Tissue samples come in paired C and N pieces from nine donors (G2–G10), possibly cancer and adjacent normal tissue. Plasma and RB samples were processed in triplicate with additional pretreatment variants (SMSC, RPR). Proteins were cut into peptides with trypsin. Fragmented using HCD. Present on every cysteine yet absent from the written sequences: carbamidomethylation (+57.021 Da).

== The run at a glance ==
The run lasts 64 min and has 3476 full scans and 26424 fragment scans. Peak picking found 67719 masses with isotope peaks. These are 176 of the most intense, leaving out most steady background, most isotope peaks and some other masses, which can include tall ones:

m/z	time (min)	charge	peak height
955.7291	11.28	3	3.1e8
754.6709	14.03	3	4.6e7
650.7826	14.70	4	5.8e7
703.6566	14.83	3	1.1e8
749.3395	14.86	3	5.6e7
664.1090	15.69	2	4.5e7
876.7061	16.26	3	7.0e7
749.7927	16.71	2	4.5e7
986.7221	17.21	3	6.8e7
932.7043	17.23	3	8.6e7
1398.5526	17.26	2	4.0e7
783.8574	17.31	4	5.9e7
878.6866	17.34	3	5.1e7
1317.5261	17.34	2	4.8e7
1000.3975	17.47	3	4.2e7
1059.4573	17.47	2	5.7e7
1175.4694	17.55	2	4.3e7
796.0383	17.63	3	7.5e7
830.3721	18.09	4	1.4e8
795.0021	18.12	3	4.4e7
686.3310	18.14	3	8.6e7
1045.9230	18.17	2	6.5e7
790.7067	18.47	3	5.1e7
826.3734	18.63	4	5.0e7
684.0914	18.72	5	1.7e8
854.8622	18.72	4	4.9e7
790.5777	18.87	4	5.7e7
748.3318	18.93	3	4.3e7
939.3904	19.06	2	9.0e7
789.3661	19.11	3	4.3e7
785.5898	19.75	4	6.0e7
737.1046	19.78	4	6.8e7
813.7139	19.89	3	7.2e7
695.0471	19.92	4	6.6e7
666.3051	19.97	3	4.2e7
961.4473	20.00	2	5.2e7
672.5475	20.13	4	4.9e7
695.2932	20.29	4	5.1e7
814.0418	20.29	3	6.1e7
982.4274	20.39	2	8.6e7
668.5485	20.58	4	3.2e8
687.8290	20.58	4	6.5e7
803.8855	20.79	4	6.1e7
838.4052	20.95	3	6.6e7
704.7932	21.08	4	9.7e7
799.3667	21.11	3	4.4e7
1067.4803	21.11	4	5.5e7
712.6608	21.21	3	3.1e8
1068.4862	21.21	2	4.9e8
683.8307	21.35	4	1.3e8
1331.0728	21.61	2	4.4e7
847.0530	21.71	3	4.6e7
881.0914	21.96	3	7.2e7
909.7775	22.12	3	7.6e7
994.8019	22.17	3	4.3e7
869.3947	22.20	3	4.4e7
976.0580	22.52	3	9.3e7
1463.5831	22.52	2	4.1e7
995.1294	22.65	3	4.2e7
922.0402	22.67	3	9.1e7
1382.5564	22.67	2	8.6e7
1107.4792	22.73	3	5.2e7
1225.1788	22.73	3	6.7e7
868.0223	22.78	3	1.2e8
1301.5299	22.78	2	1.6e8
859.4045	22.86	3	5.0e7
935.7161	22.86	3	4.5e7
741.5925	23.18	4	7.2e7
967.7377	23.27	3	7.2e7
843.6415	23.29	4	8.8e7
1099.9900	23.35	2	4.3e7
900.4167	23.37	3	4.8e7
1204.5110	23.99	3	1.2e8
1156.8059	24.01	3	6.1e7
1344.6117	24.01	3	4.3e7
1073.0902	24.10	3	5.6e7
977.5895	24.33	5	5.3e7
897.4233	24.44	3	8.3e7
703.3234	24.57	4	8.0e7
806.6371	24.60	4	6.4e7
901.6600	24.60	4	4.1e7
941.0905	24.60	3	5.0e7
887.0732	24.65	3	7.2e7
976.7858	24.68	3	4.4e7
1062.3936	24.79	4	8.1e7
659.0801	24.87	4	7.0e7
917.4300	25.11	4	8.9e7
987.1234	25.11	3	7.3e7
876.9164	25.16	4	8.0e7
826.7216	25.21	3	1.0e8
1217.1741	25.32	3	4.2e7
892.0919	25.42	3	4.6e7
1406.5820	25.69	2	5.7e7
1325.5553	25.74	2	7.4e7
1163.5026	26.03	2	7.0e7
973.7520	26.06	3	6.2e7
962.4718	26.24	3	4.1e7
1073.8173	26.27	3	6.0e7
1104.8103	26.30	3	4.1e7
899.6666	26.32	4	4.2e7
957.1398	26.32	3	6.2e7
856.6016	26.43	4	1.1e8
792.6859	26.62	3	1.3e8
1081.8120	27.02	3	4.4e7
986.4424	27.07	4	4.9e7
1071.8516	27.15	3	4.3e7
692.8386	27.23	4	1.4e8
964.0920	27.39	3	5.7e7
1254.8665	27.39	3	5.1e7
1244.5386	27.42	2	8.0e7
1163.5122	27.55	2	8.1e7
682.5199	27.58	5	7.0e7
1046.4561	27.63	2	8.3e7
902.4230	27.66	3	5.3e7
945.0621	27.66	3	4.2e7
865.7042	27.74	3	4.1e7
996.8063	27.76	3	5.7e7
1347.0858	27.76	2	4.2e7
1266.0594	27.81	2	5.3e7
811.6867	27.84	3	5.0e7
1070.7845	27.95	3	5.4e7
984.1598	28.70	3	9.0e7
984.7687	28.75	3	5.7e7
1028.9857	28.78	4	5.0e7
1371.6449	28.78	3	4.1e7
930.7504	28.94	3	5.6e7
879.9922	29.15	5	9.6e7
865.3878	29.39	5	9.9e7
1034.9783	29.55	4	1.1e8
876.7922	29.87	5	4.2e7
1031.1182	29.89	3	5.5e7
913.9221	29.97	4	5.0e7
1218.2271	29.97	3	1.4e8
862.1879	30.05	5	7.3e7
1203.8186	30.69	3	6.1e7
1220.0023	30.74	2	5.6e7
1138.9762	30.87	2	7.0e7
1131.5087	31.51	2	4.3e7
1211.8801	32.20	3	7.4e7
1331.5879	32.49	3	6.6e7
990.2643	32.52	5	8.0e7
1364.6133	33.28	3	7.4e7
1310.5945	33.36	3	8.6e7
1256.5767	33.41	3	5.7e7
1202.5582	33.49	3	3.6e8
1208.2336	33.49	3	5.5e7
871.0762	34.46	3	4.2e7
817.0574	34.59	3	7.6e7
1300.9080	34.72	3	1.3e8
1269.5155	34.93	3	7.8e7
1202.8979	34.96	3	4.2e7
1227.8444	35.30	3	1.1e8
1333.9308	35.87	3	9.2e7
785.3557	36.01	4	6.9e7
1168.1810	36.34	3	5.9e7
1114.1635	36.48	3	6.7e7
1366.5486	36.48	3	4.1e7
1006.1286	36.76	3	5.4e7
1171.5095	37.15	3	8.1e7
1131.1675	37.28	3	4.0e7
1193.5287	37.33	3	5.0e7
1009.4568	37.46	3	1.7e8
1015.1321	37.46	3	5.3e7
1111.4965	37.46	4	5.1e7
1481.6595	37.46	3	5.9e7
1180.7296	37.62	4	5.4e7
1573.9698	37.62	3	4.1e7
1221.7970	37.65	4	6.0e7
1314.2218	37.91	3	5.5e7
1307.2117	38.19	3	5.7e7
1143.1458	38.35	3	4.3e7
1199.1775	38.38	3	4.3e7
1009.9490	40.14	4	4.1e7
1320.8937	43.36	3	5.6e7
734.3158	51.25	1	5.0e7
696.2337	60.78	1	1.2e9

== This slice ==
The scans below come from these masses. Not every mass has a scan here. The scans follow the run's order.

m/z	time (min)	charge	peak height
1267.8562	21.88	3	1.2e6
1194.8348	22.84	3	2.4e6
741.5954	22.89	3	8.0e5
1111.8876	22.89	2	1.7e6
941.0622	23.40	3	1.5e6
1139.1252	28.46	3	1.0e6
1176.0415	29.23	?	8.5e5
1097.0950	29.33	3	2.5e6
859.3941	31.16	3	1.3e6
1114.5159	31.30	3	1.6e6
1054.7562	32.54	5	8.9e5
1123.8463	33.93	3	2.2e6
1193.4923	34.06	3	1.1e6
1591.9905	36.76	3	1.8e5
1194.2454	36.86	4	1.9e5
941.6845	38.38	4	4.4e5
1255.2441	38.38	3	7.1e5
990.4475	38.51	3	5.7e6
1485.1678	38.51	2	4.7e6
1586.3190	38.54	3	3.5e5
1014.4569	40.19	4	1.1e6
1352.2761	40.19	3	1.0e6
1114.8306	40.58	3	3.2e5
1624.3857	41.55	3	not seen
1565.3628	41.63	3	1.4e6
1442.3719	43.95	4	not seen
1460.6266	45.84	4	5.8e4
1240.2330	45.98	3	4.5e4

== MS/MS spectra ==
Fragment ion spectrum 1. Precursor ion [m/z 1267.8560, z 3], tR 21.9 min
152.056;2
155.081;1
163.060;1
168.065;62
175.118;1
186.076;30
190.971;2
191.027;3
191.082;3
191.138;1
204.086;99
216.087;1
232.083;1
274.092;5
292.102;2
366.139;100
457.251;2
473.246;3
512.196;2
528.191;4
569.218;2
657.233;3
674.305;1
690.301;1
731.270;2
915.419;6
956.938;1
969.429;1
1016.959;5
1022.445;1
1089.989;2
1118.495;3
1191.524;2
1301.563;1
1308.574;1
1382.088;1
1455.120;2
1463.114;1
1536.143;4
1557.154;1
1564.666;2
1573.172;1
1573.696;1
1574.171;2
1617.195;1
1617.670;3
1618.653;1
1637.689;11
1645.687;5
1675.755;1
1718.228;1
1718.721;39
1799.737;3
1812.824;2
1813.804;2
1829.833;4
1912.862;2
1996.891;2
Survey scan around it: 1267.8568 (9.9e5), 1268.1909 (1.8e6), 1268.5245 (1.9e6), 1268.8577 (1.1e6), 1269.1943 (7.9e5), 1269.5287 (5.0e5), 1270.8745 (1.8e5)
Interpretation: GPPGVN(+1985.70)GTQGFQGCPGQR isolated at M+2 - strong, 90%
Peaks accounted for:
152.056;2 none
155.081;1 b2
163.060;1 none
168.065;62 HexNAc-2H2O
175.118;1 y1
186.076;30 HexNAc-H2O
190.971;2 none
191.027;3 none
191.082;3 none
191.138;1 none
204.086;99 HexNAc
216.087;1 none
232.083;1 none
274.092;5 NeuAc-H2O
292.102;2 NeuAc
366.139;100 HexHexNAc
457.251;2 y4
473.246;3 none
512.196;2 HexHexNAcFuc
528.191;4 Hex2HexNAc
569.218;2 none
657.233;3 HexHexNAcNeuAc
674.305;1 y6
690.301;1 none
731.270;2 none
915.419;6 none
956.938;1 none
969.429;1 none
1016.959;5 none
1022.445;1 none
1089.989;2 none
1118.495;3 none
1191.524;2 Y3(2+)
1301.563;1 none
1308.574;1 none
1382.088;1 none
1455.120;2 none
1463.114;1 none
1536.143;4 none
1557.154;1 none
1564.666;2 none
1573.172;1 none
1573.696;1 none
1574.171;2 none
1617.195;1 none
1617.670;3 none
1618.653;1 none
1637.689;11 none
1645.687;5 none
1675.755;1 none
1718.228;1 none
1718.721;39 none
1799.737;3 none
1812.824;2 none
1813.804;2 Y0
1829.833;4 none
1912.862;2 none
1996.891;2 none

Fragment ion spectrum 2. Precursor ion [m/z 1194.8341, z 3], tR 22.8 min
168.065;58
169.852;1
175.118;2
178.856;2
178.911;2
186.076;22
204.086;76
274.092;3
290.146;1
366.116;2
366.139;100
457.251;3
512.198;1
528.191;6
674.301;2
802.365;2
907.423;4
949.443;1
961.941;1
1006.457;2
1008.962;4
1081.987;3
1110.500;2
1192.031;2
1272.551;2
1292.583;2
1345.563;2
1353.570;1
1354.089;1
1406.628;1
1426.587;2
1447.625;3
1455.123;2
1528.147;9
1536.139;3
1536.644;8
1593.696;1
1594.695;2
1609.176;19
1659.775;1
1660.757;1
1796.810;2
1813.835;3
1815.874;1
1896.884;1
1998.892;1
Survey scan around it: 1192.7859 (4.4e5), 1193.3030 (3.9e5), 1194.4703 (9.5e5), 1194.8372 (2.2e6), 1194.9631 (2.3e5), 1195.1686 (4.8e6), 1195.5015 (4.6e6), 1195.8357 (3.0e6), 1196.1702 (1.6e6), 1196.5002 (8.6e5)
Interpretation: GPPGVN(+1768.64)GTQGFQGCPGQR - strong, 90%
Peaks accounted for:
168.065;58 HexNAc-2H2O
169.852;1 none
175.118;2 y1
178.856;2 none
178.911;2 none
186.076;22 HexNAc-H2O
204.086;76 HexNAc
274.092;3 none
290.146;1 none
366.116;2 none
366.139;100 HexHexNAc
457.251;3 y4
512.198;1 HexHexNAcFuc
528.191;6 Hex2HexNAc
674.301;2 y6
802.365;2 y7
907.423;4 Y0(2+)
949.443;1 y8
961.941;1 none
1006.457;2 y9
1008.962;4 Y1(2+)
1081.987;3 Y1+Fuc(2+)
1110.500;2 Y2(2+)
1192.031;2 none
1272.551;2 Y4(2+)
1292.583;2 y12
1345.563;2 none
1353.570;1 Y5(2+)
1354.089;1 none
1406.628;1 y13
1426.587;2 none
1447.625;3 none
1455.123;2 none
1528.147;9 none
1536.139;3 none
1536.644;8 none
1593.696;1 none
1594.695;2 none
1609.176;19 none
1659.775;1 y16
1660.757;1 none
1796.810;2 none
1813.835;3 Y0
1815.874;1 none
1896.884;1 none
1998.892;1 none

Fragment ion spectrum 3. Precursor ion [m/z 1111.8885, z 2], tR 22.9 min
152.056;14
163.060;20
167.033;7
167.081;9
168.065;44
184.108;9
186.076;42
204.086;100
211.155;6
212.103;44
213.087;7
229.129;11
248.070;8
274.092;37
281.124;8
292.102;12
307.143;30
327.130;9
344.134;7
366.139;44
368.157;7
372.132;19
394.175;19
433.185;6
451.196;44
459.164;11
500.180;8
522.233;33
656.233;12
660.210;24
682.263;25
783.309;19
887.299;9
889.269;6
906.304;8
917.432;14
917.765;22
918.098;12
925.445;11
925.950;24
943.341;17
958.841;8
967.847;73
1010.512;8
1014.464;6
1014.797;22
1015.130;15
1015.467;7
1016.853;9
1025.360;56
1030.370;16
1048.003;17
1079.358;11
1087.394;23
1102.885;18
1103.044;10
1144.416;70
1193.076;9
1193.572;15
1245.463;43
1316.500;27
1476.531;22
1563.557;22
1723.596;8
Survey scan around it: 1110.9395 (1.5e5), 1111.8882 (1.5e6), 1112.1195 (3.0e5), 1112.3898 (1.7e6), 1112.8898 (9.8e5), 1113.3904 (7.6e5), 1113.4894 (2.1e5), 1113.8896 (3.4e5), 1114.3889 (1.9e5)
Interpretation: (+42.01)-MDPNCSCATGGSCTCAGSCK - very strong, 99%
Peaks accounted for:
152.056;14 none
163.060;20 none
167.033;7 none
167.081;9 none
168.065;44 none
184.108;9 internal-PN-CO
186.076;42 none
204.086;100 none
211.155;6 none
212.103;44 internal-PN
213.087;7 internal-DP
229.129;11 none
248.070;8 internal-CS
274.092;37 none
281.124;8 none
292.102;12 none
307.143;30 y2
327.130;9 internal-DPN
344.134;7 none
366.139;44 none
368.157;7 none
372.132;19 internal-PNC
394.175;19 y3
433.185;6 y4-H2O
451.196;44 y4
459.164;11 internal-PNCS
500.180;8 b4
522.233;33 y5
656.233;12 none
660.210;24 b5
682.263;25 y6
783.309;19 y7
887.299;9 none
889.269;6 b7-H2O
906.304;8 none
917.432;14 none
917.765;22 none
918.098;12 none
925.445;11 none
925.950;24 none
943.341;17 y8
958.841;8 y18-H2O(2+)
967.847;73 y18(2+)
1010.512;8 none
1014.464;6 none
1014.797;22 none
1015.130;15 none
1015.467;7 none
1016.853;9 y19-NH3(2+)
1025.360;56 y19(2+)
1030.370;16 y9
1048.003;17 none
1079.358;11 b9
1087.394;23 y10
1102.885;18 precursor-H2O(2+)
1103.044;10 none
1144.416;70 y11
1193.076;9 none
1193.572;15 none
1245.463;43 y12
1316.500;27 y13
1476.531;22 y14
1563.557;22 y15
1723.596;8 y16

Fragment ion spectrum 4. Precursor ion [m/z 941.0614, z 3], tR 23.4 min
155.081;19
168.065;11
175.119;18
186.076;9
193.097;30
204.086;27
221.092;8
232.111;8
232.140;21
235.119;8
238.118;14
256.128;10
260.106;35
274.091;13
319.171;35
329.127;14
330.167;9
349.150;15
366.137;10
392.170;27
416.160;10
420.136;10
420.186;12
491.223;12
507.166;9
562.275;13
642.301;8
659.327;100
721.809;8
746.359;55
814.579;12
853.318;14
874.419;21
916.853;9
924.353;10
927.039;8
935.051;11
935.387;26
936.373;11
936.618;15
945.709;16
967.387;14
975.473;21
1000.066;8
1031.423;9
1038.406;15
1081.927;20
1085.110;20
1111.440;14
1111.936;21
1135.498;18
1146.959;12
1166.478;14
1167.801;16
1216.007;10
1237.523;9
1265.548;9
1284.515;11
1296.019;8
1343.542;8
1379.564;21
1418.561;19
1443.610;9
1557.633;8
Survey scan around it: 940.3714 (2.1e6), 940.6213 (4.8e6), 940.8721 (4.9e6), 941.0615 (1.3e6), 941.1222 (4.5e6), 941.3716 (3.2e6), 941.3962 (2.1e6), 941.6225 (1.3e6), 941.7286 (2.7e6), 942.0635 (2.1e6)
Interpretation: GYQAAPHGASCQDVDECTQSPGLCGR - very strong, 99%
Peaks accounted for:
155.081;19 internal-PG
168.065;11 none
175.119;18 y1
186.076;9 none
193.097;30 a2
204.086;27 none
221.092;8 b2
232.111;8 none
232.140;21 y2
235.119;8 internal-PH
238.118;14 none
256.128;10 none
260.106;35 none
274.091;13 none
319.171;35 none
329.127;14 none
330.167;9 y6(2+)
349.150;15 b3
366.137;10 none
392.170;27 y3
416.160;10 none
420.136;10 none
420.186;12 b4
491.223;12 b5
507.166;9 none
562.275;13 y5
642.301;8 y6-NH3
659.327;100 y6
721.809;8 b14(2+)
746.359;55 y7
814.579;12 none
853.318;14 none
874.419;21 y8
916.853;9 none
924.353;10 none
927.039;8 none
935.051;11 precursor-H2O(3+)
935.387;26 precursor-NH3(3+)
936.373;11 none
936.618;15 none
945.709;16 none
967.387;14 none
975.473;21 y9
1000.066;8 none
1031.423;9 none
1038.406;15 b19(2+)
1081.927;20 b20(2+)
1085.110;20 none
1111.440;14 none
1111.936;21 none
1135.498;18 y10
1146.959;12 none
1166.478;14 none
1167.801;16 none
1216.007;10 none
1237.523;9 none
1265.548;9 none
1284.515;11 none
1296.019;8 none
1343.542;8 b13
1379.564;21 y12
1418.561;19 none
1443.610;9 none
1557.633;8 b15

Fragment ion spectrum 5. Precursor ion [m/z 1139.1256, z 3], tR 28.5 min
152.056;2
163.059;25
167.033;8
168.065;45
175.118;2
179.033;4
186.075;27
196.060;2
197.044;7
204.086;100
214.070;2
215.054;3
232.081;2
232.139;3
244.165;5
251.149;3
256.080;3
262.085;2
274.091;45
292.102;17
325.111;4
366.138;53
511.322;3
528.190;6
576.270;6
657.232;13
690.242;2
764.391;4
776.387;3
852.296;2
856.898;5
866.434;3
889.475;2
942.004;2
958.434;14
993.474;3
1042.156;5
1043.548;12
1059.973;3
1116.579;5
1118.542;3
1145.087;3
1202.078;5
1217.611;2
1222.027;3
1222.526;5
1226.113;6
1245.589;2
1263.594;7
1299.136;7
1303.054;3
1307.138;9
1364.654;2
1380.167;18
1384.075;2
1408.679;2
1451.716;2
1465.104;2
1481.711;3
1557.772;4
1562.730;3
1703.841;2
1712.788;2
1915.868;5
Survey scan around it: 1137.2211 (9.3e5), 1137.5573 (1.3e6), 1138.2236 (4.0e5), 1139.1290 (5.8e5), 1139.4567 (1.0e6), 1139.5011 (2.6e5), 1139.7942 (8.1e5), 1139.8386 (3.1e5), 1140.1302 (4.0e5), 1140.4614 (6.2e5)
Interpretation: NM(+15.99)SFVNDLTVTQDGR with an N-glycan of about 1703 Da, composition not settled - strong, 90%
Peaks accounted for:
152.056;2 none
163.059;25 none
167.033;8 none
168.065;45 HexNAc-2H2O
175.118;2 y1
179.033;4 none
186.075;27 HexNAc-H2O
196.060;2 none
197.044;7 none
204.086;100 HexNAc
214.070;2 none
215.054;3 none
232.081;2 none
232.139;3 y2
244.165;5 none
251.149;3 none
256.080;3 none
262.085;2 b2
274.091;45 none
292.102;17 none
325.111;4 none
366.138;53 HexHexNAc
511.322;3 none
528.190;6 Hex2HexNAc
576.270;6 y5
657.232;13 none
690.242;2 none
764.391;4 none
776.387;3 y7
852.296;2 none
856.898;5 Y0(2+)
866.434;3 none
889.475;2 y8
942.004;2 none
958.434;14 Y1(2+)
993.474;3 none
1042.156;5 none
1043.548;12 none
1059.973;3 Y2(2+)
1116.579;5 none
1118.542;3 y10
1145.087;3 none
1202.078;5 none
1217.611;2 y11
1222.027;3 Y4(2+)
1222.526;5 Y4(2+) iso1
1226.113;6 none
1245.589;2 none
1263.594;7 none
1299.136;7 none
1303.054;3 Y5(2+)
1307.138;9 none
1364.654;2 none
1380.167;18 none
1384.075;2 none
1408.679;2 none
1451.716;2 y13
1465.104;2 none
1481.711;3 none
1557.772;4 none
1562.730;3 none
1703.841;2 none
1712.788;2 Y0
1915.868;5 Y1

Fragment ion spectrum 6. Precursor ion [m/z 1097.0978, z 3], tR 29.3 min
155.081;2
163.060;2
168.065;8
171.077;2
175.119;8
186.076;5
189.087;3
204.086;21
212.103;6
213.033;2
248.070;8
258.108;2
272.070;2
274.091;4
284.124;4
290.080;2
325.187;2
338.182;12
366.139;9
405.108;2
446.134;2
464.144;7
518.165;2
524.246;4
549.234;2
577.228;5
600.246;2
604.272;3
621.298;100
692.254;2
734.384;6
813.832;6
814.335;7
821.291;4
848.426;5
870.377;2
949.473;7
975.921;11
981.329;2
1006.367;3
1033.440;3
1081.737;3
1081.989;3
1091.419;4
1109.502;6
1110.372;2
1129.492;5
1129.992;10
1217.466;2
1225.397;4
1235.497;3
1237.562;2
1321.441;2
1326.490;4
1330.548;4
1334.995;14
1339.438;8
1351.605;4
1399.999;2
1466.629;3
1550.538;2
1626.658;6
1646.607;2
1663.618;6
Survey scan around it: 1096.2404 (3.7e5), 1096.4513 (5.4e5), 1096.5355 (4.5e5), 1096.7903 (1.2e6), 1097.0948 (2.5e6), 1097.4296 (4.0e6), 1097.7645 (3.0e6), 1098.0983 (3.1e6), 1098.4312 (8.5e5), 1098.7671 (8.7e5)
Interpretation: SCTDIDECEDNPNICDGGQCTNIPGEYR - very strong, 99%
Peaks accounted for:
155.081;2 internal-PG
163.060;2 none
168.065;8 none
171.077;2 none
175.119;8 y1
186.076;5 none
189.087;3 none
204.086;21 none
212.103;6 internal-NP
213.033;2 none
248.070;8 b2
258.108;2 none
272.070;2 internal-EC-H2O
274.091;4 none
284.124;4 internal-PGE
290.080;2 internal-EC
325.187;2 internal-PNI
338.182;12 y2
366.139;9 none
405.108;2 internal-DEC
446.134;2 b4-H2O
464.144;7 b4
518.165;2 none
524.246;4 y4
549.234;2 a5
577.228;5 b5
600.246;2 internal-PNICD
604.272;3 y5-NH3
621.298;100 y5
692.254;2 b6
734.384;6 y6
813.832;6 y14(2+)
814.335;7 y14(2+) iso1
821.291;4 b7
848.426;5 y7
870.377;2 y15(2+)
949.473;7 y8
975.921;11 y17(2+)
981.329;2 b8
1006.367;3 none
1033.440;3 none
1081.737;3 none
1081.989;3 none
1091.419;4 precursor-NH3(3+)
1109.502;6 y9
1110.372;2 b9
1129.492;5 none
1129.992;10 none
1217.466;2 none
1225.397;4 b10
1235.497;3 none
1237.562;2 y10
1321.441;2 none
1326.490;4 none
1330.548;4 none
1334.995;14 none
1339.438;8 b11
1351.605;4 y12
1399.999;2 none
1466.629;3 y13
1550.538;2 b13
1626.658;6 y14
1646.607;2 none
1663.618;6 b14

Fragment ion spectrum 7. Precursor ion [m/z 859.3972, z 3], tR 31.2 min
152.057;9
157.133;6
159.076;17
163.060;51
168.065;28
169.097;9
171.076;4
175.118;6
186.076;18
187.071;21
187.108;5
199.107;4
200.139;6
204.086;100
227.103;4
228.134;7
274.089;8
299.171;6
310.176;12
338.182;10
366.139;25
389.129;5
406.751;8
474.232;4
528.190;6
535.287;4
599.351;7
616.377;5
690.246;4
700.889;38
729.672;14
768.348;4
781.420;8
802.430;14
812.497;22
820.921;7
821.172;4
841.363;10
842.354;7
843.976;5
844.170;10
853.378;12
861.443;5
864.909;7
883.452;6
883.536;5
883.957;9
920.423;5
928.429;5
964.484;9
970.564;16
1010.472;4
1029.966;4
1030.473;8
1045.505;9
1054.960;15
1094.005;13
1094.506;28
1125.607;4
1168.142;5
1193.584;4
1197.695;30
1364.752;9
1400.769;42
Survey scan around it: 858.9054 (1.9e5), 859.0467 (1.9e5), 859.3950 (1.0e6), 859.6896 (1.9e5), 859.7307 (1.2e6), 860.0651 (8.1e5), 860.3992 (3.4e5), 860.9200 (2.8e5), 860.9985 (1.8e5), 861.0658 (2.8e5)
Interpretation: NLSAPVTLNLR with an N-glycan of about 1378 Da, composition not settled - strong, 90%
Peaks accounted for:
152.057;9 none
157.133;6 none
159.076;17 internal-SA
163.060;51 none
168.065;28 HexNAc-2H2O
169.097;9 internal-AP
171.076;4 none
175.118;6 y1
186.076;18 HexNAc-H2O
187.071;21 none
187.108;5 none
199.107;4 none
200.139;6 a2
204.086;100 HexNAc
227.103;4 none
228.134;7 b2
274.089;8 none
299.171;6 none
310.176;12 none
338.182;10 none
366.139;25 HexHexNAc
389.129;5 none
406.751;8 y7(2+)
474.232;4 none
528.190;6 Hex2HexNAc
535.287;4 Y2(3+)
599.351;7 y5-NH3
616.377;5 y5
690.246;4 none
700.889;38 Y1(2+)
729.672;14 none
768.348;4 none
781.420;8 none
802.430;14 Y2(2+)
812.497;22 y7
820.921;7 none
821.172;4 none
841.363;10 none
842.354;7 none
843.976;5 none
844.170;10 none
853.378;12 none
861.443;5 none
864.909;7 none
883.452;6 Y3(2+)
883.536;5 y8
883.957;9 Y3(2+) iso1
920.423;5 none
928.429;5 none
964.484;9 Y4(2+)
970.564;16 y9
1010.472;4 none
1029.966;4 none
1030.473;8 none
1045.505;9 Y5(2+)
1054.960;15 none
1094.005;13 none
1094.506;28 none
1125.607;4 none
1168.142;5 none
1193.584;4 none
1197.695;30 Y0
1364.752;9 none
1400.769;42 Y1

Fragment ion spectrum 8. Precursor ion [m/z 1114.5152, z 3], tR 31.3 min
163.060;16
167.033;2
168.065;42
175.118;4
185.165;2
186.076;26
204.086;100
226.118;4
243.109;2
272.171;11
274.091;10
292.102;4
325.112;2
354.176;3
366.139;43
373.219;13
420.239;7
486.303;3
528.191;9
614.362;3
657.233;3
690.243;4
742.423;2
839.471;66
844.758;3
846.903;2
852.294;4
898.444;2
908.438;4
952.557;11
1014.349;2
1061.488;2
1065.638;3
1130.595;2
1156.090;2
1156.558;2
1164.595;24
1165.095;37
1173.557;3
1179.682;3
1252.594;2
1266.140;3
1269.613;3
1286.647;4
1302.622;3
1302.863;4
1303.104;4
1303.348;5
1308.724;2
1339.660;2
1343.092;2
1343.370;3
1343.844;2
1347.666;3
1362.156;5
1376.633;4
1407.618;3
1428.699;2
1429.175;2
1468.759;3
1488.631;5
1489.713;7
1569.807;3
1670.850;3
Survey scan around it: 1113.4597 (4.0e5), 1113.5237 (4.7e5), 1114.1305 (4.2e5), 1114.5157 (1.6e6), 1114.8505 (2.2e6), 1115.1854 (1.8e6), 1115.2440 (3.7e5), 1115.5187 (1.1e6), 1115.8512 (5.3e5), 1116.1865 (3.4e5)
Interpretation: VINQTTCENLLPQQITPR with an N-glycan of about 1216 Da, composition not settled - strong, 90%
Peaks accounted for:
163.060;16 none
167.033;2 none
168.065;42 HexNAc-2H2O
175.118;4 y1
185.165;2 a2
186.076;26 HexNAc-H2O
204.086;100 HexNAc
226.118;4 internal-PQ
243.109;2 internal-NQ
272.171;11 y2
274.091;10 none
292.102;4 none
325.112;2 none
354.176;3 internal-PQQ
366.139;43 HexHexNAc
373.219;13 y3
420.239;7 y7(2+)
486.303;3 y4
528.191;9 Hex2HexNAc
614.362;3 y5
657.233;3 none
690.243;4 none
742.423;2 y6
839.471;66 y7
844.758;3 none
846.903;2 none
852.294;4 none
898.444;2 Y3(3+)
908.438;4 none
952.557;11 y8
1014.349;2 none
1061.488;2 none
1065.638;3 y9
1130.595;2 none
1156.090;2 none
1156.558;2 none
1164.595;24 Y1(2+)
1165.095;37 Y1(2+) iso1
1173.557;3 b10
1179.682;3 y10
1252.594;2 none
1266.140;3 Y2(2+)
1269.613;3 b11-NH3
1286.647;4 b11
1302.622;3 none
1302.863;4 none
1303.104;4 none
1303.348;5 none
1308.724;2 y11
1339.660;2 none
1343.092;2 none
1343.370;3 none
1343.844;2 none
1347.666;3 none
1362.156;5 none
1376.633;4 none
1407.618;3 none
1428.699;2 none
1429.175;2 none
1468.759;3 y12
1488.631;5 none
1489.713;7 none
1569.807;3 y13
1670.850;3 y14

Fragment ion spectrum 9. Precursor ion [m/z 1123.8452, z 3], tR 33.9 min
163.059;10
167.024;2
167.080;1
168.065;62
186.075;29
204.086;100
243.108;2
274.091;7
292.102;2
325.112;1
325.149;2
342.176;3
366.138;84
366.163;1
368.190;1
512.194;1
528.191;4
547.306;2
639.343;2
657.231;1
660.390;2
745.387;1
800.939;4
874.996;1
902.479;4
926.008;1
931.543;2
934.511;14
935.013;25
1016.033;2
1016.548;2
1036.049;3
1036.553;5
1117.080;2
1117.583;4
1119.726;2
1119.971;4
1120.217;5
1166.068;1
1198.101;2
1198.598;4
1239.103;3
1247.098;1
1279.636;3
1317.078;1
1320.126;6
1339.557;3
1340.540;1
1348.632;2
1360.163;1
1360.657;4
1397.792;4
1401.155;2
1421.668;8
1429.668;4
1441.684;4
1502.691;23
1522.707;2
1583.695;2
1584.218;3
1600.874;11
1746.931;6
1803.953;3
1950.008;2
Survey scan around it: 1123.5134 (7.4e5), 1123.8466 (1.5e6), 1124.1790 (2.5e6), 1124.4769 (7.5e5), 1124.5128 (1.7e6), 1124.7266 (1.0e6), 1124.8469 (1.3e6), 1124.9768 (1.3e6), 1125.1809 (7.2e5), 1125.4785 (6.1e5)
Interpretation: VPGNVTAVLGETLK plus an N-glycan near 1972 Da; its composition is open - strong, 90%
Peaks accounted for:
163.059;10 none
167.024;2 none
167.080;1 none
168.065;62 HexNAc-2H2O
186.075;29 HexNAc-H2O
204.086;100 HexNAc
243.108;2 none
274.091;7 none
292.102;2 none
325.112;1 none
325.149;2 none
342.176;3 none
366.138;84 HexHexNAc
366.163;1 none
368.190;1 b4
512.194;1 HexHexNAcFuc
528.191;4 Hex2HexNAc
547.306;2 y5
639.343;2 b7
657.231;1 none
660.390;2 y6
745.387;1 none
800.939;4 Y1(2+)
874.996;1 none
902.479;4 Y2(2+)
926.008;1 none
931.543;2 y9
934.511;14 none
935.013;25 none
1016.033;2 none
1016.548;2 none
1036.049;3 none
1036.553;5 none
1117.080;2 none
1117.583;4 none
1119.726;2 none
1119.971;4 none
1120.217;5 none
1166.068;1 none
1198.101;2 none
1198.598;4 none
1239.103;3 none
1247.098;1 none
1279.636;3 none
1317.078;1 none
1320.126;6 none
1339.557;3 none
1340.540;1 none
1348.632;2 none
1360.163;1 none
1360.657;4 none
1397.792;4 Y0
1401.155;2 none
1421.668;8 none
1429.668;4 none
1441.684;4 none
1502.691;23 none
1522.707;2 none
1583.695;2 none
1584.218;3 none
1600.874;11 Y1
1746.931;6 Y1+Fuc
1803.953;3 Y2
1950.008;2 Y2+Fuc

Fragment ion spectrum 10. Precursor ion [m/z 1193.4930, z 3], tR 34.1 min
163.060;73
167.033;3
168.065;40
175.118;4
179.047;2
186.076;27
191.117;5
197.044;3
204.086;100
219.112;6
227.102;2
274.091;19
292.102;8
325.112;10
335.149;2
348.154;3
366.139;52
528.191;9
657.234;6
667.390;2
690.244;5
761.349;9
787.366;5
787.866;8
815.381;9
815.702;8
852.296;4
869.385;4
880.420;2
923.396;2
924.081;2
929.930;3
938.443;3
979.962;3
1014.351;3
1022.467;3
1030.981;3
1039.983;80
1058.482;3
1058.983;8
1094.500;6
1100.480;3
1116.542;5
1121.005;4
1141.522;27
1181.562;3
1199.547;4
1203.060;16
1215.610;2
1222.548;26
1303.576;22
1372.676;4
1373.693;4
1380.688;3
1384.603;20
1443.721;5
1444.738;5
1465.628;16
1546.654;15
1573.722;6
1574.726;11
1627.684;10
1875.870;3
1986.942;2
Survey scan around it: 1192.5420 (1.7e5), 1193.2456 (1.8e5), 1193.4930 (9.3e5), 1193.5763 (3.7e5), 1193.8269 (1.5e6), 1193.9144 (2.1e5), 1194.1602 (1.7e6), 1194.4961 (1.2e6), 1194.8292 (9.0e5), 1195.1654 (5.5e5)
Interpretation: FAEAACDVVHVM(+15.99)LNGSR plus an N-glycan near 1687 Da; its composition is open - strong, 90%
Peaks accounted for:
163.060;73 none
167.033;3 none
168.065;40 HexNAc-2H2O
175.118;4 y1
179.047;2 none
186.076;27 HexNAc-H2O
191.117;5 a2
197.044;3 none
204.086;100 HexNAc
219.112;6 b2
227.102;2 none
274.091;19 none
292.102;8 none
325.112;10 none
335.149;2 none
348.154;3 b3
366.139;52 HexHexNAc
528.191;9 Hex2HexNAc
657.234;6 none
667.390;2 none
690.244;5 none
761.349;9 none
787.366;5 b14(2+)
787.866;8 b14(2+) iso1
815.381;9 none
815.702;8 none
852.296;4 none
869.385;4 none
880.420;2 none
923.396;2 none
924.081;2 none
929.930;3 none
938.443;3 none
979.962;3 none
1014.351;3 none
1022.467;3 none
1030.981;3 none
1039.983;80 none
1058.482;3 none
1058.983;8 none
1094.500;6 none
1100.480;3 b10
1116.542;5 none
1121.005;4 Y1+Fuc(2+)
1141.522;27 none
1181.562;3 none
1199.547;4 b11
1203.060;16 none
1215.610;2 none
1222.548;26 Y2+Fuc(2+)
1303.576;22 none
1372.676;4 none
1373.693;4 none
1380.688;3 none
1384.603;20 none
1443.721;5 none
1444.738;5 none
1465.628;16 none
1546.654;15 none
1573.722;6 b14
1574.726;11 b14 iso1
1627.684;10 none
1875.870;3 none
1986.942;2 none

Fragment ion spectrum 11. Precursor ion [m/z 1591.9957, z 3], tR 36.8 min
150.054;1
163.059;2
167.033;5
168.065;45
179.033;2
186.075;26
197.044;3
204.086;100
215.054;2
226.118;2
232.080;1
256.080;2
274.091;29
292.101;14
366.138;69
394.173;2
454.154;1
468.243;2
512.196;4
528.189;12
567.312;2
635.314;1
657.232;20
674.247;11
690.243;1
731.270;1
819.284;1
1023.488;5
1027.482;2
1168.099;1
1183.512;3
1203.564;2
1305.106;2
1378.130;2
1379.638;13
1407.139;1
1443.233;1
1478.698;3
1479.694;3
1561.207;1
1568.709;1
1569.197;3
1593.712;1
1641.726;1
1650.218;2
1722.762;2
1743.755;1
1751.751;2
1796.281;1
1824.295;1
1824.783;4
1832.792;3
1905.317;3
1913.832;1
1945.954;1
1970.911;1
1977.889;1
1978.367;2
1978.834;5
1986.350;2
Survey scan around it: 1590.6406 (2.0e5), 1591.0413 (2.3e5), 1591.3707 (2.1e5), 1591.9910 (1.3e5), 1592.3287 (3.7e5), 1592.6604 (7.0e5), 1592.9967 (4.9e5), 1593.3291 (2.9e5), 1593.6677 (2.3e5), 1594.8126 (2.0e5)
Interpretation: NVSCPQLEVPVCPSGFQLSCK, glycosylated (about 2368 Da of glycan, composition uncertain) - strong, 90%
Peaks accounted for:
150.054;1 none
163.059;2 none
167.033;5 none
168.065;45 HexNAc-2H2O
179.033;2 none
186.075;26 HexNAc-H2O
197.044;3 none
204.086;100 HexNAc
215.054;2 none
226.118;2 internal-PQ
232.080;1 none
256.080;2 none
274.091;29 NeuAc-H2O
292.101;14 NeuAc
366.138;69 HexHexNAc
394.173;2 y3
454.154;1 none
468.243;2 internal-PQLE
512.196;4 HexHexNAcFuc
528.189;12 Hex2HexNAc
567.312;2 internal-PQLEV
635.314;1 y5
657.232;20 HexHexNAcNeuAc
674.247;11 none
690.243;1 none
731.270;1 none
819.284;1 none
1023.488;5 y9
1027.482;2 b9
1168.099;1 none
1183.512;3 y10
1203.564;2 Y0(2+)
1305.106;2 Y1(2+)
1378.130;2 Y1+Fuc(2+)
1379.638;13 y12
1407.139;1 none
1443.233;1 none
1478.698;3 y13
1479.694;3 y13 iso1
1561.207;1 none
1568.709;1 none
1569.197;3 none
1593.712;1 none
1641.726;1 none
1650.218;2 none
1722.762;2 none
1743.755;1 none
1751.751;2 none
1796.281;1 none
1824.295;1 none
1824.783;4 none
1832.792;3 none
1905.317;3 none
1913.832;1 none
1945.954;1 y17
1970.911;1 none
1977.889;1 none
1978.367;2 none
1978.834;5 none
1986.350;2 none

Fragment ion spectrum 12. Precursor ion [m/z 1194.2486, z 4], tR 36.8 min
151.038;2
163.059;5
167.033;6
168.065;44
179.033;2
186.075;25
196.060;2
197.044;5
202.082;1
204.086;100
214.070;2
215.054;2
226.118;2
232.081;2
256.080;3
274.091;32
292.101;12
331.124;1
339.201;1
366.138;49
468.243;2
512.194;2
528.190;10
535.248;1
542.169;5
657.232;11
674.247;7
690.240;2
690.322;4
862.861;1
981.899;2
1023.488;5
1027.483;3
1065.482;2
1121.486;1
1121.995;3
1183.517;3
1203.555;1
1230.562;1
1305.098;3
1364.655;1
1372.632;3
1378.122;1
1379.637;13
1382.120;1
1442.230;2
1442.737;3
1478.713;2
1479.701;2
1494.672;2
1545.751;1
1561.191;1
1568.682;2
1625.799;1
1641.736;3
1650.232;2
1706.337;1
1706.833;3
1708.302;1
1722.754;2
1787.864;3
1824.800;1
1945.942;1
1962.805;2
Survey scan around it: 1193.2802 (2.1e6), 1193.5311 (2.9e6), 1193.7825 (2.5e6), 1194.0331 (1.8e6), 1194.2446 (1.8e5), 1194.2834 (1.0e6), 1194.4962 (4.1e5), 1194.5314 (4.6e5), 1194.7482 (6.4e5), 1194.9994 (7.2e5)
Interpretation: NVSCPQLEVPVCPSGFQLSCK with an N-glycan of about 2368 Da, composition not settled - strong, 90%
Peaks accounted for:
151.038;2 none
163.059;5 none
167.033;6 none
168.065;44 HexNAc-2H2O
179.033;2 none
186.075;25 HexNAc-H2O
196.060;2 none
197.044;5 none
202.082;1 none
204.086;100 HexNAc
214.070;2 none
215.054;2 none
226.118;2 internal-PQ
232.081;2 none
256.080;3 none
274.091;32 NeuAc-H2O
292.101;12 NeuAc
331.124;1 none
339.201;1 internal-PQL
366.138;49 HexHexNAc
468.243;2 internal-PQLE
512.194;2 HexHexNAcFuc
528.190;10 Hex2HexNAc
535.248;1 none
542.169;5 none
657.232;11 HexHexNAcNeuAc
674.247;7 none
690.240;2 none
690.322;4 y12(2+)
862.861;1 none
981.899;2 none
1023.488;5 y9
1027.483;3 b9
1065.482;2 none
1121.486;1 none
1121.995;3 none
1183.517;3 y10
1203.555;1 Y0(2+)
1230.562;1 none
1305.098;3 Y1(2+)
1364.655;1 none
1372.632;3 none
1378.122;1 Y1+Fuc(2+)
1379.637;13 y12
1382.120;1 none
1442.230;2 none
1442.737;3 none
1478.713;2 y13
1479.701;2 none
1494.672;2 none
1545.751;1 none
1561.191;1 none
1568.682;2 Y4(2+)
1625.799;1 none
1641.736;3 none
1650.232;2 none
1706.337;1 none
1706.833;3 none
1708.302;1 none
1722.754;2 none
1787.864;3 none
1824.800;1 none
1945.942;1 y17
1962.805;2 none

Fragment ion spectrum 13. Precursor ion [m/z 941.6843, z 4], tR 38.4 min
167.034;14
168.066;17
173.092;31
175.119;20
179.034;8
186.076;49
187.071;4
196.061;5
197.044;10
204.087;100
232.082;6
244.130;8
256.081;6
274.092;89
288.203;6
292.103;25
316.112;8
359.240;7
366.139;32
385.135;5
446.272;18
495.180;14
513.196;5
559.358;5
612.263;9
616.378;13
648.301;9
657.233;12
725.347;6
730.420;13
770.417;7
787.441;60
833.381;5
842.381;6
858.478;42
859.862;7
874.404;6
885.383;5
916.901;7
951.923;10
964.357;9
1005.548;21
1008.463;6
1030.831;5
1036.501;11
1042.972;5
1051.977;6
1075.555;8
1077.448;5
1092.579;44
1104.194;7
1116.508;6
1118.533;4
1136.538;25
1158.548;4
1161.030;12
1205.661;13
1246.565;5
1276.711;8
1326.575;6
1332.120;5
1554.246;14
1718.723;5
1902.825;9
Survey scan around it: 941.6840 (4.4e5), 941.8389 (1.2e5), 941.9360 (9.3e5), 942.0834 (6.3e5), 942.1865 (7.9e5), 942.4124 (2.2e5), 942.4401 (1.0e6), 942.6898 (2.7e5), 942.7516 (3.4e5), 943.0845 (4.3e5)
Interpretation: ADEATTQKQSGEDNQDLAISFAGNGLSALR with O-linked sugar of composition HexNAc1Hex1NeuAc1 (+656.228 Da) (unlocalised) - strong, 90%
Peaks accounted for:
167.034;14 none
168.066;17 HexNAc-2H2O
173.092;31 internal-AT
175.119;20 y1
179.034;8 none
186.076;49 HexNAc-H2O
187.071;4 b2
196.061;5 none
197.044;10 none
204.087;100 HexNAc
232.082;6 none
244.130;8 none
256.081;6 none
274.092;89 NeuAc-H2O
288.203;6 y2
292.103;25 NeuAc
316.112;8 b3
359.240;7 y3
366.139;32 HexHexNAc
385.135;5 none
446.272;18 y4
495.180;14 none
513.196;5 none
559.358;5 y5
612.263;9 none
616.378;13 y6
648.301;9 none
657.233;12 HexHexNAcNeuAc
725.347;6 none
730.420;13 y7
770.417;7 y8-NH3
787.441;60 y8
833.381;5 none
842.381;6 none
858.478;42 y9
859.862;7 b16(2+)
874.404;6 none
885.383;5 none
916.901;7 none
951.923;10 b18(2+)
964.357;9 none
1005.548;21 y10
1008.463;6 b19(2+)
1030.831;5 none
1036.501;11 Y0(3+)
1042.972;5 b20-H2O(2+)
1051.977;6 b20(2+)
1075.555;8 y11-NH3
1077.448;5 none
1092.579;44 y11
1104.194;7 Y1(3+)
1116.508;6 b21-H2O(2+)
1118.533;4 none
1136.538;25 none
1158.548;4 none
1161.030;12 b22(2+)
1205.661;13 y12
1246.565;5 b12
1276.711;8 y13
1326.575;6 none
1332.120;5 none
1554.246;14 Y0(2+)
1718.723;5 b16
1902.825;9 b18

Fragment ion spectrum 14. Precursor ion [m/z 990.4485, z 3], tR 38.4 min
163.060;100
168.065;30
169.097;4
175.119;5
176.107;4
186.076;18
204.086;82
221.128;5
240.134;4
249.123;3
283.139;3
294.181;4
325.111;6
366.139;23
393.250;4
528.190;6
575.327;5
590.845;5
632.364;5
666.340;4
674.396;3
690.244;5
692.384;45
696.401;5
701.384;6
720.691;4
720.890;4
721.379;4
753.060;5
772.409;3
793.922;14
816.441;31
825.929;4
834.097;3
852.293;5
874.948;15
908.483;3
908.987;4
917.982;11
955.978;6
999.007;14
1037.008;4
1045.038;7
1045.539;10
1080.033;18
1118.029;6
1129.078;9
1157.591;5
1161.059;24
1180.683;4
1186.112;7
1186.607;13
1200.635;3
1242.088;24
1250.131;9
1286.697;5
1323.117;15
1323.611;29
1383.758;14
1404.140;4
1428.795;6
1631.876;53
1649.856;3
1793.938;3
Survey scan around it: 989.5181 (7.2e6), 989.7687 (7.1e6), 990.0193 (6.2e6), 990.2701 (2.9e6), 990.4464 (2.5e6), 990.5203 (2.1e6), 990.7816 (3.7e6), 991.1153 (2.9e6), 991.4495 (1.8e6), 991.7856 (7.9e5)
Interpretation: FTPPVVN(+1540.53)VTWLR - strong, 90%
Peaks accounted for:
163.060;100 none
168.065;30 HexNAc-2H2O
169.097;4 none
175.119;5 y1
176.107;4 none
186.076;18 HexNAc-H2O
204.086;82 HexNAc
221.128;5 a2
240.134;4 none
249.123;3 b2
283.139;3 none
294.181;4 internal-PPV
325.111;6 none
366.139;23 HexHexNAc
393.250;4 internal-PPVV
528.190;6 Hex2HexNAc
575.327;5 y4
590.845;5 y10(2+)
632.364;5 y11-H2O(2+)
666.340;4 Y3(3+)
674.396;3 y5
690.244;5 none
692.384;45 none
696.401;5 none
701.384;6 none
720.691;4 none
720.890;4 none
721.379;4 none
753.060;5 none
772.409;3 none
793.922;14 none
816.441;31 Y1(2+)
825.929;4 none
834.097;3 none
852.293;5 none
874.948;15 none
908.483;3 none
908.987;4 none
917.982;11 Y2(2+)
955.978;6 none
999.007;14 Y3(2+)
1037.008;4 none
1045.038;7 none
1045.539;10 none
1080.033;18 Y4(2+)
1118.029;6 none
1129.078;9 none
1157.591;5 none
1161.059;24 Y5(2+)
1180.683;4 y10
1186.112;7 none
1186.607;13 none
1200.635;3 none
1242.088;24 none
1250.131;9 none
1286.697;5 none
1323.117;15 none
1323.611;29 none
1383.758;14 none
1404.140;4 none
1428.795;6 Y0
1631.876;53 Y1
1649.856;3 none
1793.938;3 none

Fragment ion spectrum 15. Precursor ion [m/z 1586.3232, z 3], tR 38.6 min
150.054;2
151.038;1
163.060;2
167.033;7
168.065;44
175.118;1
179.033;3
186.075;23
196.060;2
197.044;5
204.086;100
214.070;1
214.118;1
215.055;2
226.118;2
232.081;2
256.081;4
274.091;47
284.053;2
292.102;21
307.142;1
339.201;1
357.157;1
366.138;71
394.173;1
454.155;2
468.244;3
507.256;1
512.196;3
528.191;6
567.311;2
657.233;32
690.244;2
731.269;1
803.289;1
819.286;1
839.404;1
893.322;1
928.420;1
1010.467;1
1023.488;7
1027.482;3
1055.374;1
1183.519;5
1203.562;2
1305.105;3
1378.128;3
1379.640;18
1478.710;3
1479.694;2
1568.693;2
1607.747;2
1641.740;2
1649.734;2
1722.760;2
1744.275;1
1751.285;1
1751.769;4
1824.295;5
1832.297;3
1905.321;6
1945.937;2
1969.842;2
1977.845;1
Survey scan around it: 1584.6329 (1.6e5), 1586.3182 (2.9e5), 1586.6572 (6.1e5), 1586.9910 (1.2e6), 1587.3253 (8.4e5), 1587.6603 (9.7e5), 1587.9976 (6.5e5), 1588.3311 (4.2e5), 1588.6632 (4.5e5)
Interpretation: N(+2350.83)VSCPQLEVPVCPSGFQLSCK - strong, 90%
Peaks accounted for:
150.054;2 none
151.038;1 none
163.060;2 none
167.033;7 none
168.065;44 HexNAc-2H2O
175.118;1 none
179.033;3 none
186.075;23 HexNAc-H2O
196.060;2 none
197.044;5 none
204.086;100 HexNAc
214.070;1 none
214.118;1 b2
215.055;2 none
226.118;2 internal-PQ
232.081;2 none
256.081;4 none
274.091;47 NeuAc-H2O
284.053;2 none
292.102;21 NeuAc
307.142;1 y2
339.201;1 internal-PQL
357.157;1 internal-PVC
366.138;71 HexHexNAc
394.173;1 y3
454.155;2 none
468.244;3 internal-PQLE
507.256;1 y4
512.196;3 HexHexNAcFuc
528.191;6 Hex2HexNAc
567.311;2 internal-PQLEV
657.233;32 HexHexNAcNeuAc
690.244;2 none
731.269;1 none
803.289;1 none
819.286;1 none
839.404;1 y7
893.322;1 none
928.420;1 b8
1010.467;1 none
1023.488;7 y9
1027.482;3 b9
1055.374;1 none
1183.519;5 y10
1203.562;2 Y0(2+)
1305.105;3 Y1(2+)
1378.128;3 Y1+Fuc(2+)
1379.640;18 y12
1478.710;3 y13
1479.694;2 none
1568.693;2 Y4(2+)
1607.747;2 y14
1641.740;2 none
1649.734;2 none
1722.760;2 none
1744.275;1 none
1751.285;1 none
1751.769;4 none
1824.295;5 none
1832.297;3 none
1905.321;6 none
1945.937;2 y17
1969.842;2 none
1977.845;1 none

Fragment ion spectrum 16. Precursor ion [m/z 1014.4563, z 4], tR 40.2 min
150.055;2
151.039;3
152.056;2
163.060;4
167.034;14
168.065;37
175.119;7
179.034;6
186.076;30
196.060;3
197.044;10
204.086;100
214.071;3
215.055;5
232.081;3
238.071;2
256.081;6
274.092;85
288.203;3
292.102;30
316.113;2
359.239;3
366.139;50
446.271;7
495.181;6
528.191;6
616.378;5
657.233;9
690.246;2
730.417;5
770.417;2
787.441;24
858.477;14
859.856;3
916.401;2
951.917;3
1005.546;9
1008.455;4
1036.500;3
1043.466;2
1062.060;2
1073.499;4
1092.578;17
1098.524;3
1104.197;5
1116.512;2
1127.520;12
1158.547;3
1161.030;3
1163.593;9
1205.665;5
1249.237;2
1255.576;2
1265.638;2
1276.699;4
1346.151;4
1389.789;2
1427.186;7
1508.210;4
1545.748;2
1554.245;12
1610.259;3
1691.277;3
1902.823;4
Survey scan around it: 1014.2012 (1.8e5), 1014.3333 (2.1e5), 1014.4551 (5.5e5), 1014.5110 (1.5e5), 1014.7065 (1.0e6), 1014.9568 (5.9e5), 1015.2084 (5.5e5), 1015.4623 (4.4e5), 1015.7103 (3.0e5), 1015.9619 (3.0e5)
Interpretation: ADEATTQKQSGEDNQDLAISFAGNGLSALR with O-linked sugar of composition HexNAc1Hex1NeuAc2 (+947.323 Da) (unlocalised) - strong, 90%
Peaks accounted for:
150.055;2 none
151.039;3 none
152.056;2 none
163.060;4 none
167.034;14 none
168.065;37 HexNAc-2H2O
175.119;7 y1
179.034;6 none
186.076;30 HexNAc-H2O
196.060;3 none
197.044;10 none
204.086;100 HexNAc
214.071;3 none
215.055;5 none
232.081;3 none
238.071;2 none
256.081;6 none
274.092;85 NeuAc-H2O
288.203;3 y2
292.102;30 NeuAc
316.113;2 b3
359.239;3 y3
366.139;50 HexHexNAc
446.271;7 y4
495.181;6 none
528.191;6 none
616.378;5 y6
657.233;9 HexHexNAcNeuAc
690.246;2 none
730.417;5 y7
770.417;2 y8-NH3
787.441;24 y8
858.477;14 y9
859.856;3 b16(2+)
916.401;2 b17(2+)
951.917;3 b18(2+)
1005.546;9 y10
1008.455;4 b19(2+)
1036.500;3 Y0(3+)
1043.466;2 b10-NH3
1062.060;2 none
1073.499;4 none
1092.578;17 y11
1098.524;3 none
1104.197;5 Y1(3+)
1116.512;2 b21-H2O(2+)
1127.520;12 none
1158.547;3 none
1161.030;3 b22(2+)
1163.593;9 none
1205.665;5 y12
1249.237;2 none
1255.576;2 none
1265.638;2 none
1276.699;4 y13
1346.151;4 none
1389.789;2 y14
1427.186;7 none
1508.210;4 none
1545.748;2 none
1554.245;12 Y0(2+)
1610.259;3 none
1691.277;3 none
1902.823;4 b18

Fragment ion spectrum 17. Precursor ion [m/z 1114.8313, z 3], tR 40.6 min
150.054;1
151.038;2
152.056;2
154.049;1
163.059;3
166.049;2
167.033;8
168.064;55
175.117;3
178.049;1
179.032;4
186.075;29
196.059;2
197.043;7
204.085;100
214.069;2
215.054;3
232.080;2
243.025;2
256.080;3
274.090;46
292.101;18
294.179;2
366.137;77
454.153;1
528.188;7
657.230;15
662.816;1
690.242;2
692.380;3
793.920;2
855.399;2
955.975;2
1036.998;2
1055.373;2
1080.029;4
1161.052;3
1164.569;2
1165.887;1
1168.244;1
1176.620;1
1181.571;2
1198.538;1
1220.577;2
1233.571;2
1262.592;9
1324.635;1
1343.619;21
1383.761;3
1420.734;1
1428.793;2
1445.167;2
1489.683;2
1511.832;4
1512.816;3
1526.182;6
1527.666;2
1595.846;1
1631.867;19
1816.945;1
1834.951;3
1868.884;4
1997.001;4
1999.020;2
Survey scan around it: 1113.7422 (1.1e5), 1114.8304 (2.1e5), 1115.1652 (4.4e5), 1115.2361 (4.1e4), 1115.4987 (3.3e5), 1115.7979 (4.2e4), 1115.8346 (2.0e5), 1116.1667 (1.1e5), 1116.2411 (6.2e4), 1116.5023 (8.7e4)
Interpretation: unidentified

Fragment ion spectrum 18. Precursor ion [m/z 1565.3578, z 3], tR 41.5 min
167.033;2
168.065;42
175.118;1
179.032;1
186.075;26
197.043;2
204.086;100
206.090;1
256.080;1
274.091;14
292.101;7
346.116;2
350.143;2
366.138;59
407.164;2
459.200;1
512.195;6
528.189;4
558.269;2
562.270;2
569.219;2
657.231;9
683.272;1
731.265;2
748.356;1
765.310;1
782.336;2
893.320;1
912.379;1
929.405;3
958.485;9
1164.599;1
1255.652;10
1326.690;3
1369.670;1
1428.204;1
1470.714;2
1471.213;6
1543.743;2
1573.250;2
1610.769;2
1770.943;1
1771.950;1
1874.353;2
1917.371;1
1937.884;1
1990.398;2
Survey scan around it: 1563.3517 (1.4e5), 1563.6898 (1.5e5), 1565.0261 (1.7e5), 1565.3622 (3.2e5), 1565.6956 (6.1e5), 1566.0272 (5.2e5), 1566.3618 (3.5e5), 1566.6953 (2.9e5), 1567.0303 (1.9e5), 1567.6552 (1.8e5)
Interpretation: NPNNDQVFPNGTLAPSIPIWGGSWR plus an N-glycan near 1956 Da; its composition is open, taking the precursor as the M+1 isotope peak - strong, 90%
Peaks accounted for:
167.033;2 none
168.065;42 HexNAc-2H2O
175.118;1 y1
179.032;1 none
186.075;26 HexNAc-H2O
197.043;2 none
204.086;100 HexNAc
206.090;1 none
256.080;1 none
274.091;14 none
292.101;7 none
346.116;2 none
350.143;2 none
366.138;59 HexHexNAc
407.164;2 none
459.200;1 none
512.195;6 HexHexNAcFuc
528.189;4 Hex2HexNAc
558.269;2 none
562.270;2 y5
569.219;2 none
657.231;9 none
683.272;1 b6
731.265;2 none
748.356;1 y6
765.310;1 b7-NH3
782.336;2 b7
893.320;1 none
912.379;1 b8-NH3
929.405;3 b8
958.485;9 y8
1164.599;1 none
1255.652;10 y11
1326.690;3 y12
1369.670;1 none
1428.204;1 none
1470.714;2 Y1(2+)
1471.213;6 Y1(2+) iso1
1543.743;2 Y1+Fuc(2+)
1573.250;2 none
1610.769;2 none
1770.943;1 none
1771.950;1 none
1874.353;2 none
1917.371;1 none
1937.884;1 none
1990.398;2 none

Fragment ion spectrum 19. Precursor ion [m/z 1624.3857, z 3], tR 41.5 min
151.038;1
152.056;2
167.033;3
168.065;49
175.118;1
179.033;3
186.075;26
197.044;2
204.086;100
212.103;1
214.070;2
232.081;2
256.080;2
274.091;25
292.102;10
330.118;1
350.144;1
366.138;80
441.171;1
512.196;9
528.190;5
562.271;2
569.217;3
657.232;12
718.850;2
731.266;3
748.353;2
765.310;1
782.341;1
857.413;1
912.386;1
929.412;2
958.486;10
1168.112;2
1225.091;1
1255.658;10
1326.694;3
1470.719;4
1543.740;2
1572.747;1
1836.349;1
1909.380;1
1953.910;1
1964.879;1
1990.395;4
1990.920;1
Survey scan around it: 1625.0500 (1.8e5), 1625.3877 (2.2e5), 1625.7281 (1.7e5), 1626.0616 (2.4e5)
Interpretation: NPNNDQVFPNGTLAPSIPIWGGSWR, glycosylated (about 2134 Da of glycan, composition uncertain) - strong, 90%
Peaks accounted for:
151.038;1 none
152.056;2 none
167.033;3 none
168.065;49 HexNAc-2H2O
175.118;1 y1
179.033;3 none
186.075;26 HexNAc-H2O
197.044;2 none
204.086;100 HexNAc
212.103;1 b2
214.070;2 none
232.081;2 none
256.080;2 none
274.091;25 none
292.102;10 none
330.118;1 none
350.144;1 none
366.138;80 HexHexNAc
441.171;1 internal-PNND
512.196;9 HexHexNAcFuc
528.190;5 Hex2HexNAc
562.271;2 y5
569.217;3 none
657.232;12 none
718.850;2 none
731.266;3 none
748.353;2 y6
765.310;1 b7-NH3
782.341;1 b7
857.413;1 none
912.386;1 b8-NH3
929.412;2 b8
958.486;10 y8
1168.112;2 none
1225.091;1 none
1255.658;10 y11
1326.694;3 y12
1470.719;4 Y1(2+)
1543.740;2 Y1+Fuc(2+)
1572.747;1 none
1836.349;1 none
1909.380;1 none
1953.910;1 none
1964.879;1 none
1990.395;4 none
1990.920;1 none

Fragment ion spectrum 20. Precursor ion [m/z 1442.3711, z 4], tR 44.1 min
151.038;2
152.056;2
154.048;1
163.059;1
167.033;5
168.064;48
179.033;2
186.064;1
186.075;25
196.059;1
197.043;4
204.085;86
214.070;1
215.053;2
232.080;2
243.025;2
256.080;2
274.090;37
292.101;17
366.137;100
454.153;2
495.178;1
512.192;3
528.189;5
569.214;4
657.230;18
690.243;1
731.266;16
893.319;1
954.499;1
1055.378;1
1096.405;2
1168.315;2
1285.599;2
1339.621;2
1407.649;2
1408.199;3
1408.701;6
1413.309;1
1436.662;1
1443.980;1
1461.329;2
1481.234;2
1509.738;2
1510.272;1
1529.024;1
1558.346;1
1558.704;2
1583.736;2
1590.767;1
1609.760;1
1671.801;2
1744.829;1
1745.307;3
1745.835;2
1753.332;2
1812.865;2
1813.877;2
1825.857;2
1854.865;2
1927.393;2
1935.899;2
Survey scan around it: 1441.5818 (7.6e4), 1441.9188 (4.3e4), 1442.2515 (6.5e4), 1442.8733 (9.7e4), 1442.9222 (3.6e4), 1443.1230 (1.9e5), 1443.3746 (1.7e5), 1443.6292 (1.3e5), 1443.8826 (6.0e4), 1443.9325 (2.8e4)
Interpretation: no peptide assigned

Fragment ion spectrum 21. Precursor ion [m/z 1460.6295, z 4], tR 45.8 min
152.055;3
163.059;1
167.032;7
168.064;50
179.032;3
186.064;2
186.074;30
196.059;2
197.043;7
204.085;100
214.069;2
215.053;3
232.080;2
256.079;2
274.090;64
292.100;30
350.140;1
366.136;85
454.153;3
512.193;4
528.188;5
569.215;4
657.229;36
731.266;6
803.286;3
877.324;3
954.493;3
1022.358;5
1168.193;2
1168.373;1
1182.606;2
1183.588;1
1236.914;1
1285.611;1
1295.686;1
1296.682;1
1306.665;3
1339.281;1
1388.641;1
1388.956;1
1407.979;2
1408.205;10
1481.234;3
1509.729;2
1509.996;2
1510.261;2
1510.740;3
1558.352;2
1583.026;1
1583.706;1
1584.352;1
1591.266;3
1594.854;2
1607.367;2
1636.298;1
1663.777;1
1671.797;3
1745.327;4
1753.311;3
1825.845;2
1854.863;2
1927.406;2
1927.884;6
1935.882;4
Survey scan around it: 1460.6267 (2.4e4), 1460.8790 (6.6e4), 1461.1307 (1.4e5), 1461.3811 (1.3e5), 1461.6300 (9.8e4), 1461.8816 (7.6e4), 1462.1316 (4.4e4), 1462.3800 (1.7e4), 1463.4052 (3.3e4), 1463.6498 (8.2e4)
Interpretation: no peptide assigned

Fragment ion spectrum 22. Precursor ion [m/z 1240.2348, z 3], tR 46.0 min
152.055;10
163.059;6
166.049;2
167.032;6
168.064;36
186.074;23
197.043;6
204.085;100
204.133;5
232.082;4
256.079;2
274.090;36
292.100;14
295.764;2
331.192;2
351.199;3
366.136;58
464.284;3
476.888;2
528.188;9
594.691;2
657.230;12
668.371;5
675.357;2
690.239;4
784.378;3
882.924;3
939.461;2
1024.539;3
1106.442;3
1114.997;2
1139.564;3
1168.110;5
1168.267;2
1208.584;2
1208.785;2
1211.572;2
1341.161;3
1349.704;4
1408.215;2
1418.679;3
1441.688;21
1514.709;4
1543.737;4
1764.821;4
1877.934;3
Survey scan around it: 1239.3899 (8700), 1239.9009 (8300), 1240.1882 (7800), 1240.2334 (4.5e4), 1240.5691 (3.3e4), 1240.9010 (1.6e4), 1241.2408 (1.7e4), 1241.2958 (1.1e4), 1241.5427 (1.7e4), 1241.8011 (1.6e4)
Interpretation: GTEVNTTVIGENDPIDEVQGFLFGK, glycosylated (about 1038 Da of glycan, composition uncertain), taking the precursor as the M+1 isotope peak - strong, 90%
Peaks accounted for:
152.055;10 none
163.059;6 none
166.049;2 none
167.032;6 none
168.064;36 HexNAc-2H2O
186.074;23 HexNAc-H2O
197.043;6 none
204.085;100 HexNAc
204.133;5 y2
232.082;4 none
256.079;2 none
274.090;36 none
292.100;14 none
295.764;2 none
331.192;2 none
351.199;3 y3
366.136;58 HexHexNAc
464.284;3 y4
476.888;2 none
528.188;9 Hex2HexNAc
594.691;2 none
657.230;12 none
668.371;5 y6
675.357;2 y12(2+)
690.239;4 none
784.378;3 b8-H2O
882.924;3 y16(2+)
939.461;2 y17(2+)
1024.539;3 y9
1106.442;3 none
1114.997;2 none
1139.564;3 y10
1168.110;5 none
1168.267;2 none
1208.584;2 none
1208.785;2 none
1211.572;2 none
1341.161;3 none
1349.704;4 y12
1408.215;2 none
1418.679;3 none
1441.688;21 Y1(2+)
1514.709;4 Y1+Fuc(2+)
1543.737;4 none
1764.821;4 y16
1877.934;3 y17

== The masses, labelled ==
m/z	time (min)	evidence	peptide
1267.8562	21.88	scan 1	GPPGVN(+1985.70)GTQGFQGCPGQR isolated at M+2
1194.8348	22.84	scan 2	GPPGVN(+1768.64)GTQGFQGCPGQR
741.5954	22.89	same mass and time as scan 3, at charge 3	(+42.01)-MDPNCSCATGGSCTCAGSCK
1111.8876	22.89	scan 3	(+42.01)-MDPNCSCATGGSCTCAGSCK
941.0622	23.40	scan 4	GYQAAPHGASCQDVDECTQSPGLCGR
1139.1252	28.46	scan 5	NM(+15.99)SFVNDLTVTQDGR, glycosylated (about 1703 Da of glycan, composition uncertain)
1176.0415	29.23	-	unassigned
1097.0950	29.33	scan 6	SCTDIDECEDNPNICDGGQCTNIPGEYR
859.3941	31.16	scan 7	NLSAPVTLNLR with an N-glycan of about 1378 Da, composition not settled
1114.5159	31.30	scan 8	VINQTTCENLLPQQITPR, glycosylated (about 1216 Da of glycan, composition uncertain)
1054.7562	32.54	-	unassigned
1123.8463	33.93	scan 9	VPGNVTAVLGETLK carrying about 1972 Da of N-glycan of unsettled composition
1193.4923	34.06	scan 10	FAEAACDVVHVM(+15.99)LNGSR plus an N-glycan near 1687 Da; its composition is open
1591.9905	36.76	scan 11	NVSCPQLEVPVCPSGFQLSCK with an N-glycan of about 2368 Da, composition not settled
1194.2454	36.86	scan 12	NVSCPQLEVPVCPSGFQLSCK plus an N-glycan near 2368 Da; its composition is open
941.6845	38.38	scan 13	ADEATTQKQSGEDNQDLAISFAGNGLSALR and O-linked sugar of composition HexNAc1Hex1NeuAc1 (+656.228 Da), position not fixed by the fragments
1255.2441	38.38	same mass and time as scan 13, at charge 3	ADEATTQKQSGEDNQDLAISFAGNGLSALR + O-linked sugar of composition HexNAc1Hex1NeuAc1 (+656.228 Da) (site open)
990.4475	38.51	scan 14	FTPPVVN(+1540.53)VTWLR
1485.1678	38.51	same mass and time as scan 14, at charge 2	FTPPVVN(+1540.53)VTWLR
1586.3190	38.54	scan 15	N(+2350.83)VSCPQLEVPVCPSGFQLSCK
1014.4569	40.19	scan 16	ADEATTQKQSGEDNQDLAISFAGNGLSALR with O-linked sugar of composition HexNAc1Hex1NeuAc2 (+947.323 Da) (unlocalised)
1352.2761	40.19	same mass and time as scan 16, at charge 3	ADEATTQKQSGEDNQDLAISFAGNGLSALR + O-linked sugar of composition HexNAc1Hex1NeuAc2 (+947.323 Da) (site open)
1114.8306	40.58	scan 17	unassigned
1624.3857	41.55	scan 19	NPNNDQVFPNGTLAPSIPIWGGSWR, glycosylated (about 2134 Da of glycan, composition uncertain)
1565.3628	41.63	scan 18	NPNNDQVFPNGTLAPSIPIWGGSWR with an N-glycan of about 1956 Da, composition not settled, taking the precursor as the M+1 isotope peak
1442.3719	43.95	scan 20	unassigned
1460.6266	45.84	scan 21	unassigned
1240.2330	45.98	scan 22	GTEVNTTVIGENDPIDEVQGFLFGK carrying about 1038 Da of N-glycan of unsettled composition, taking the precursor as the M+1 isotope peak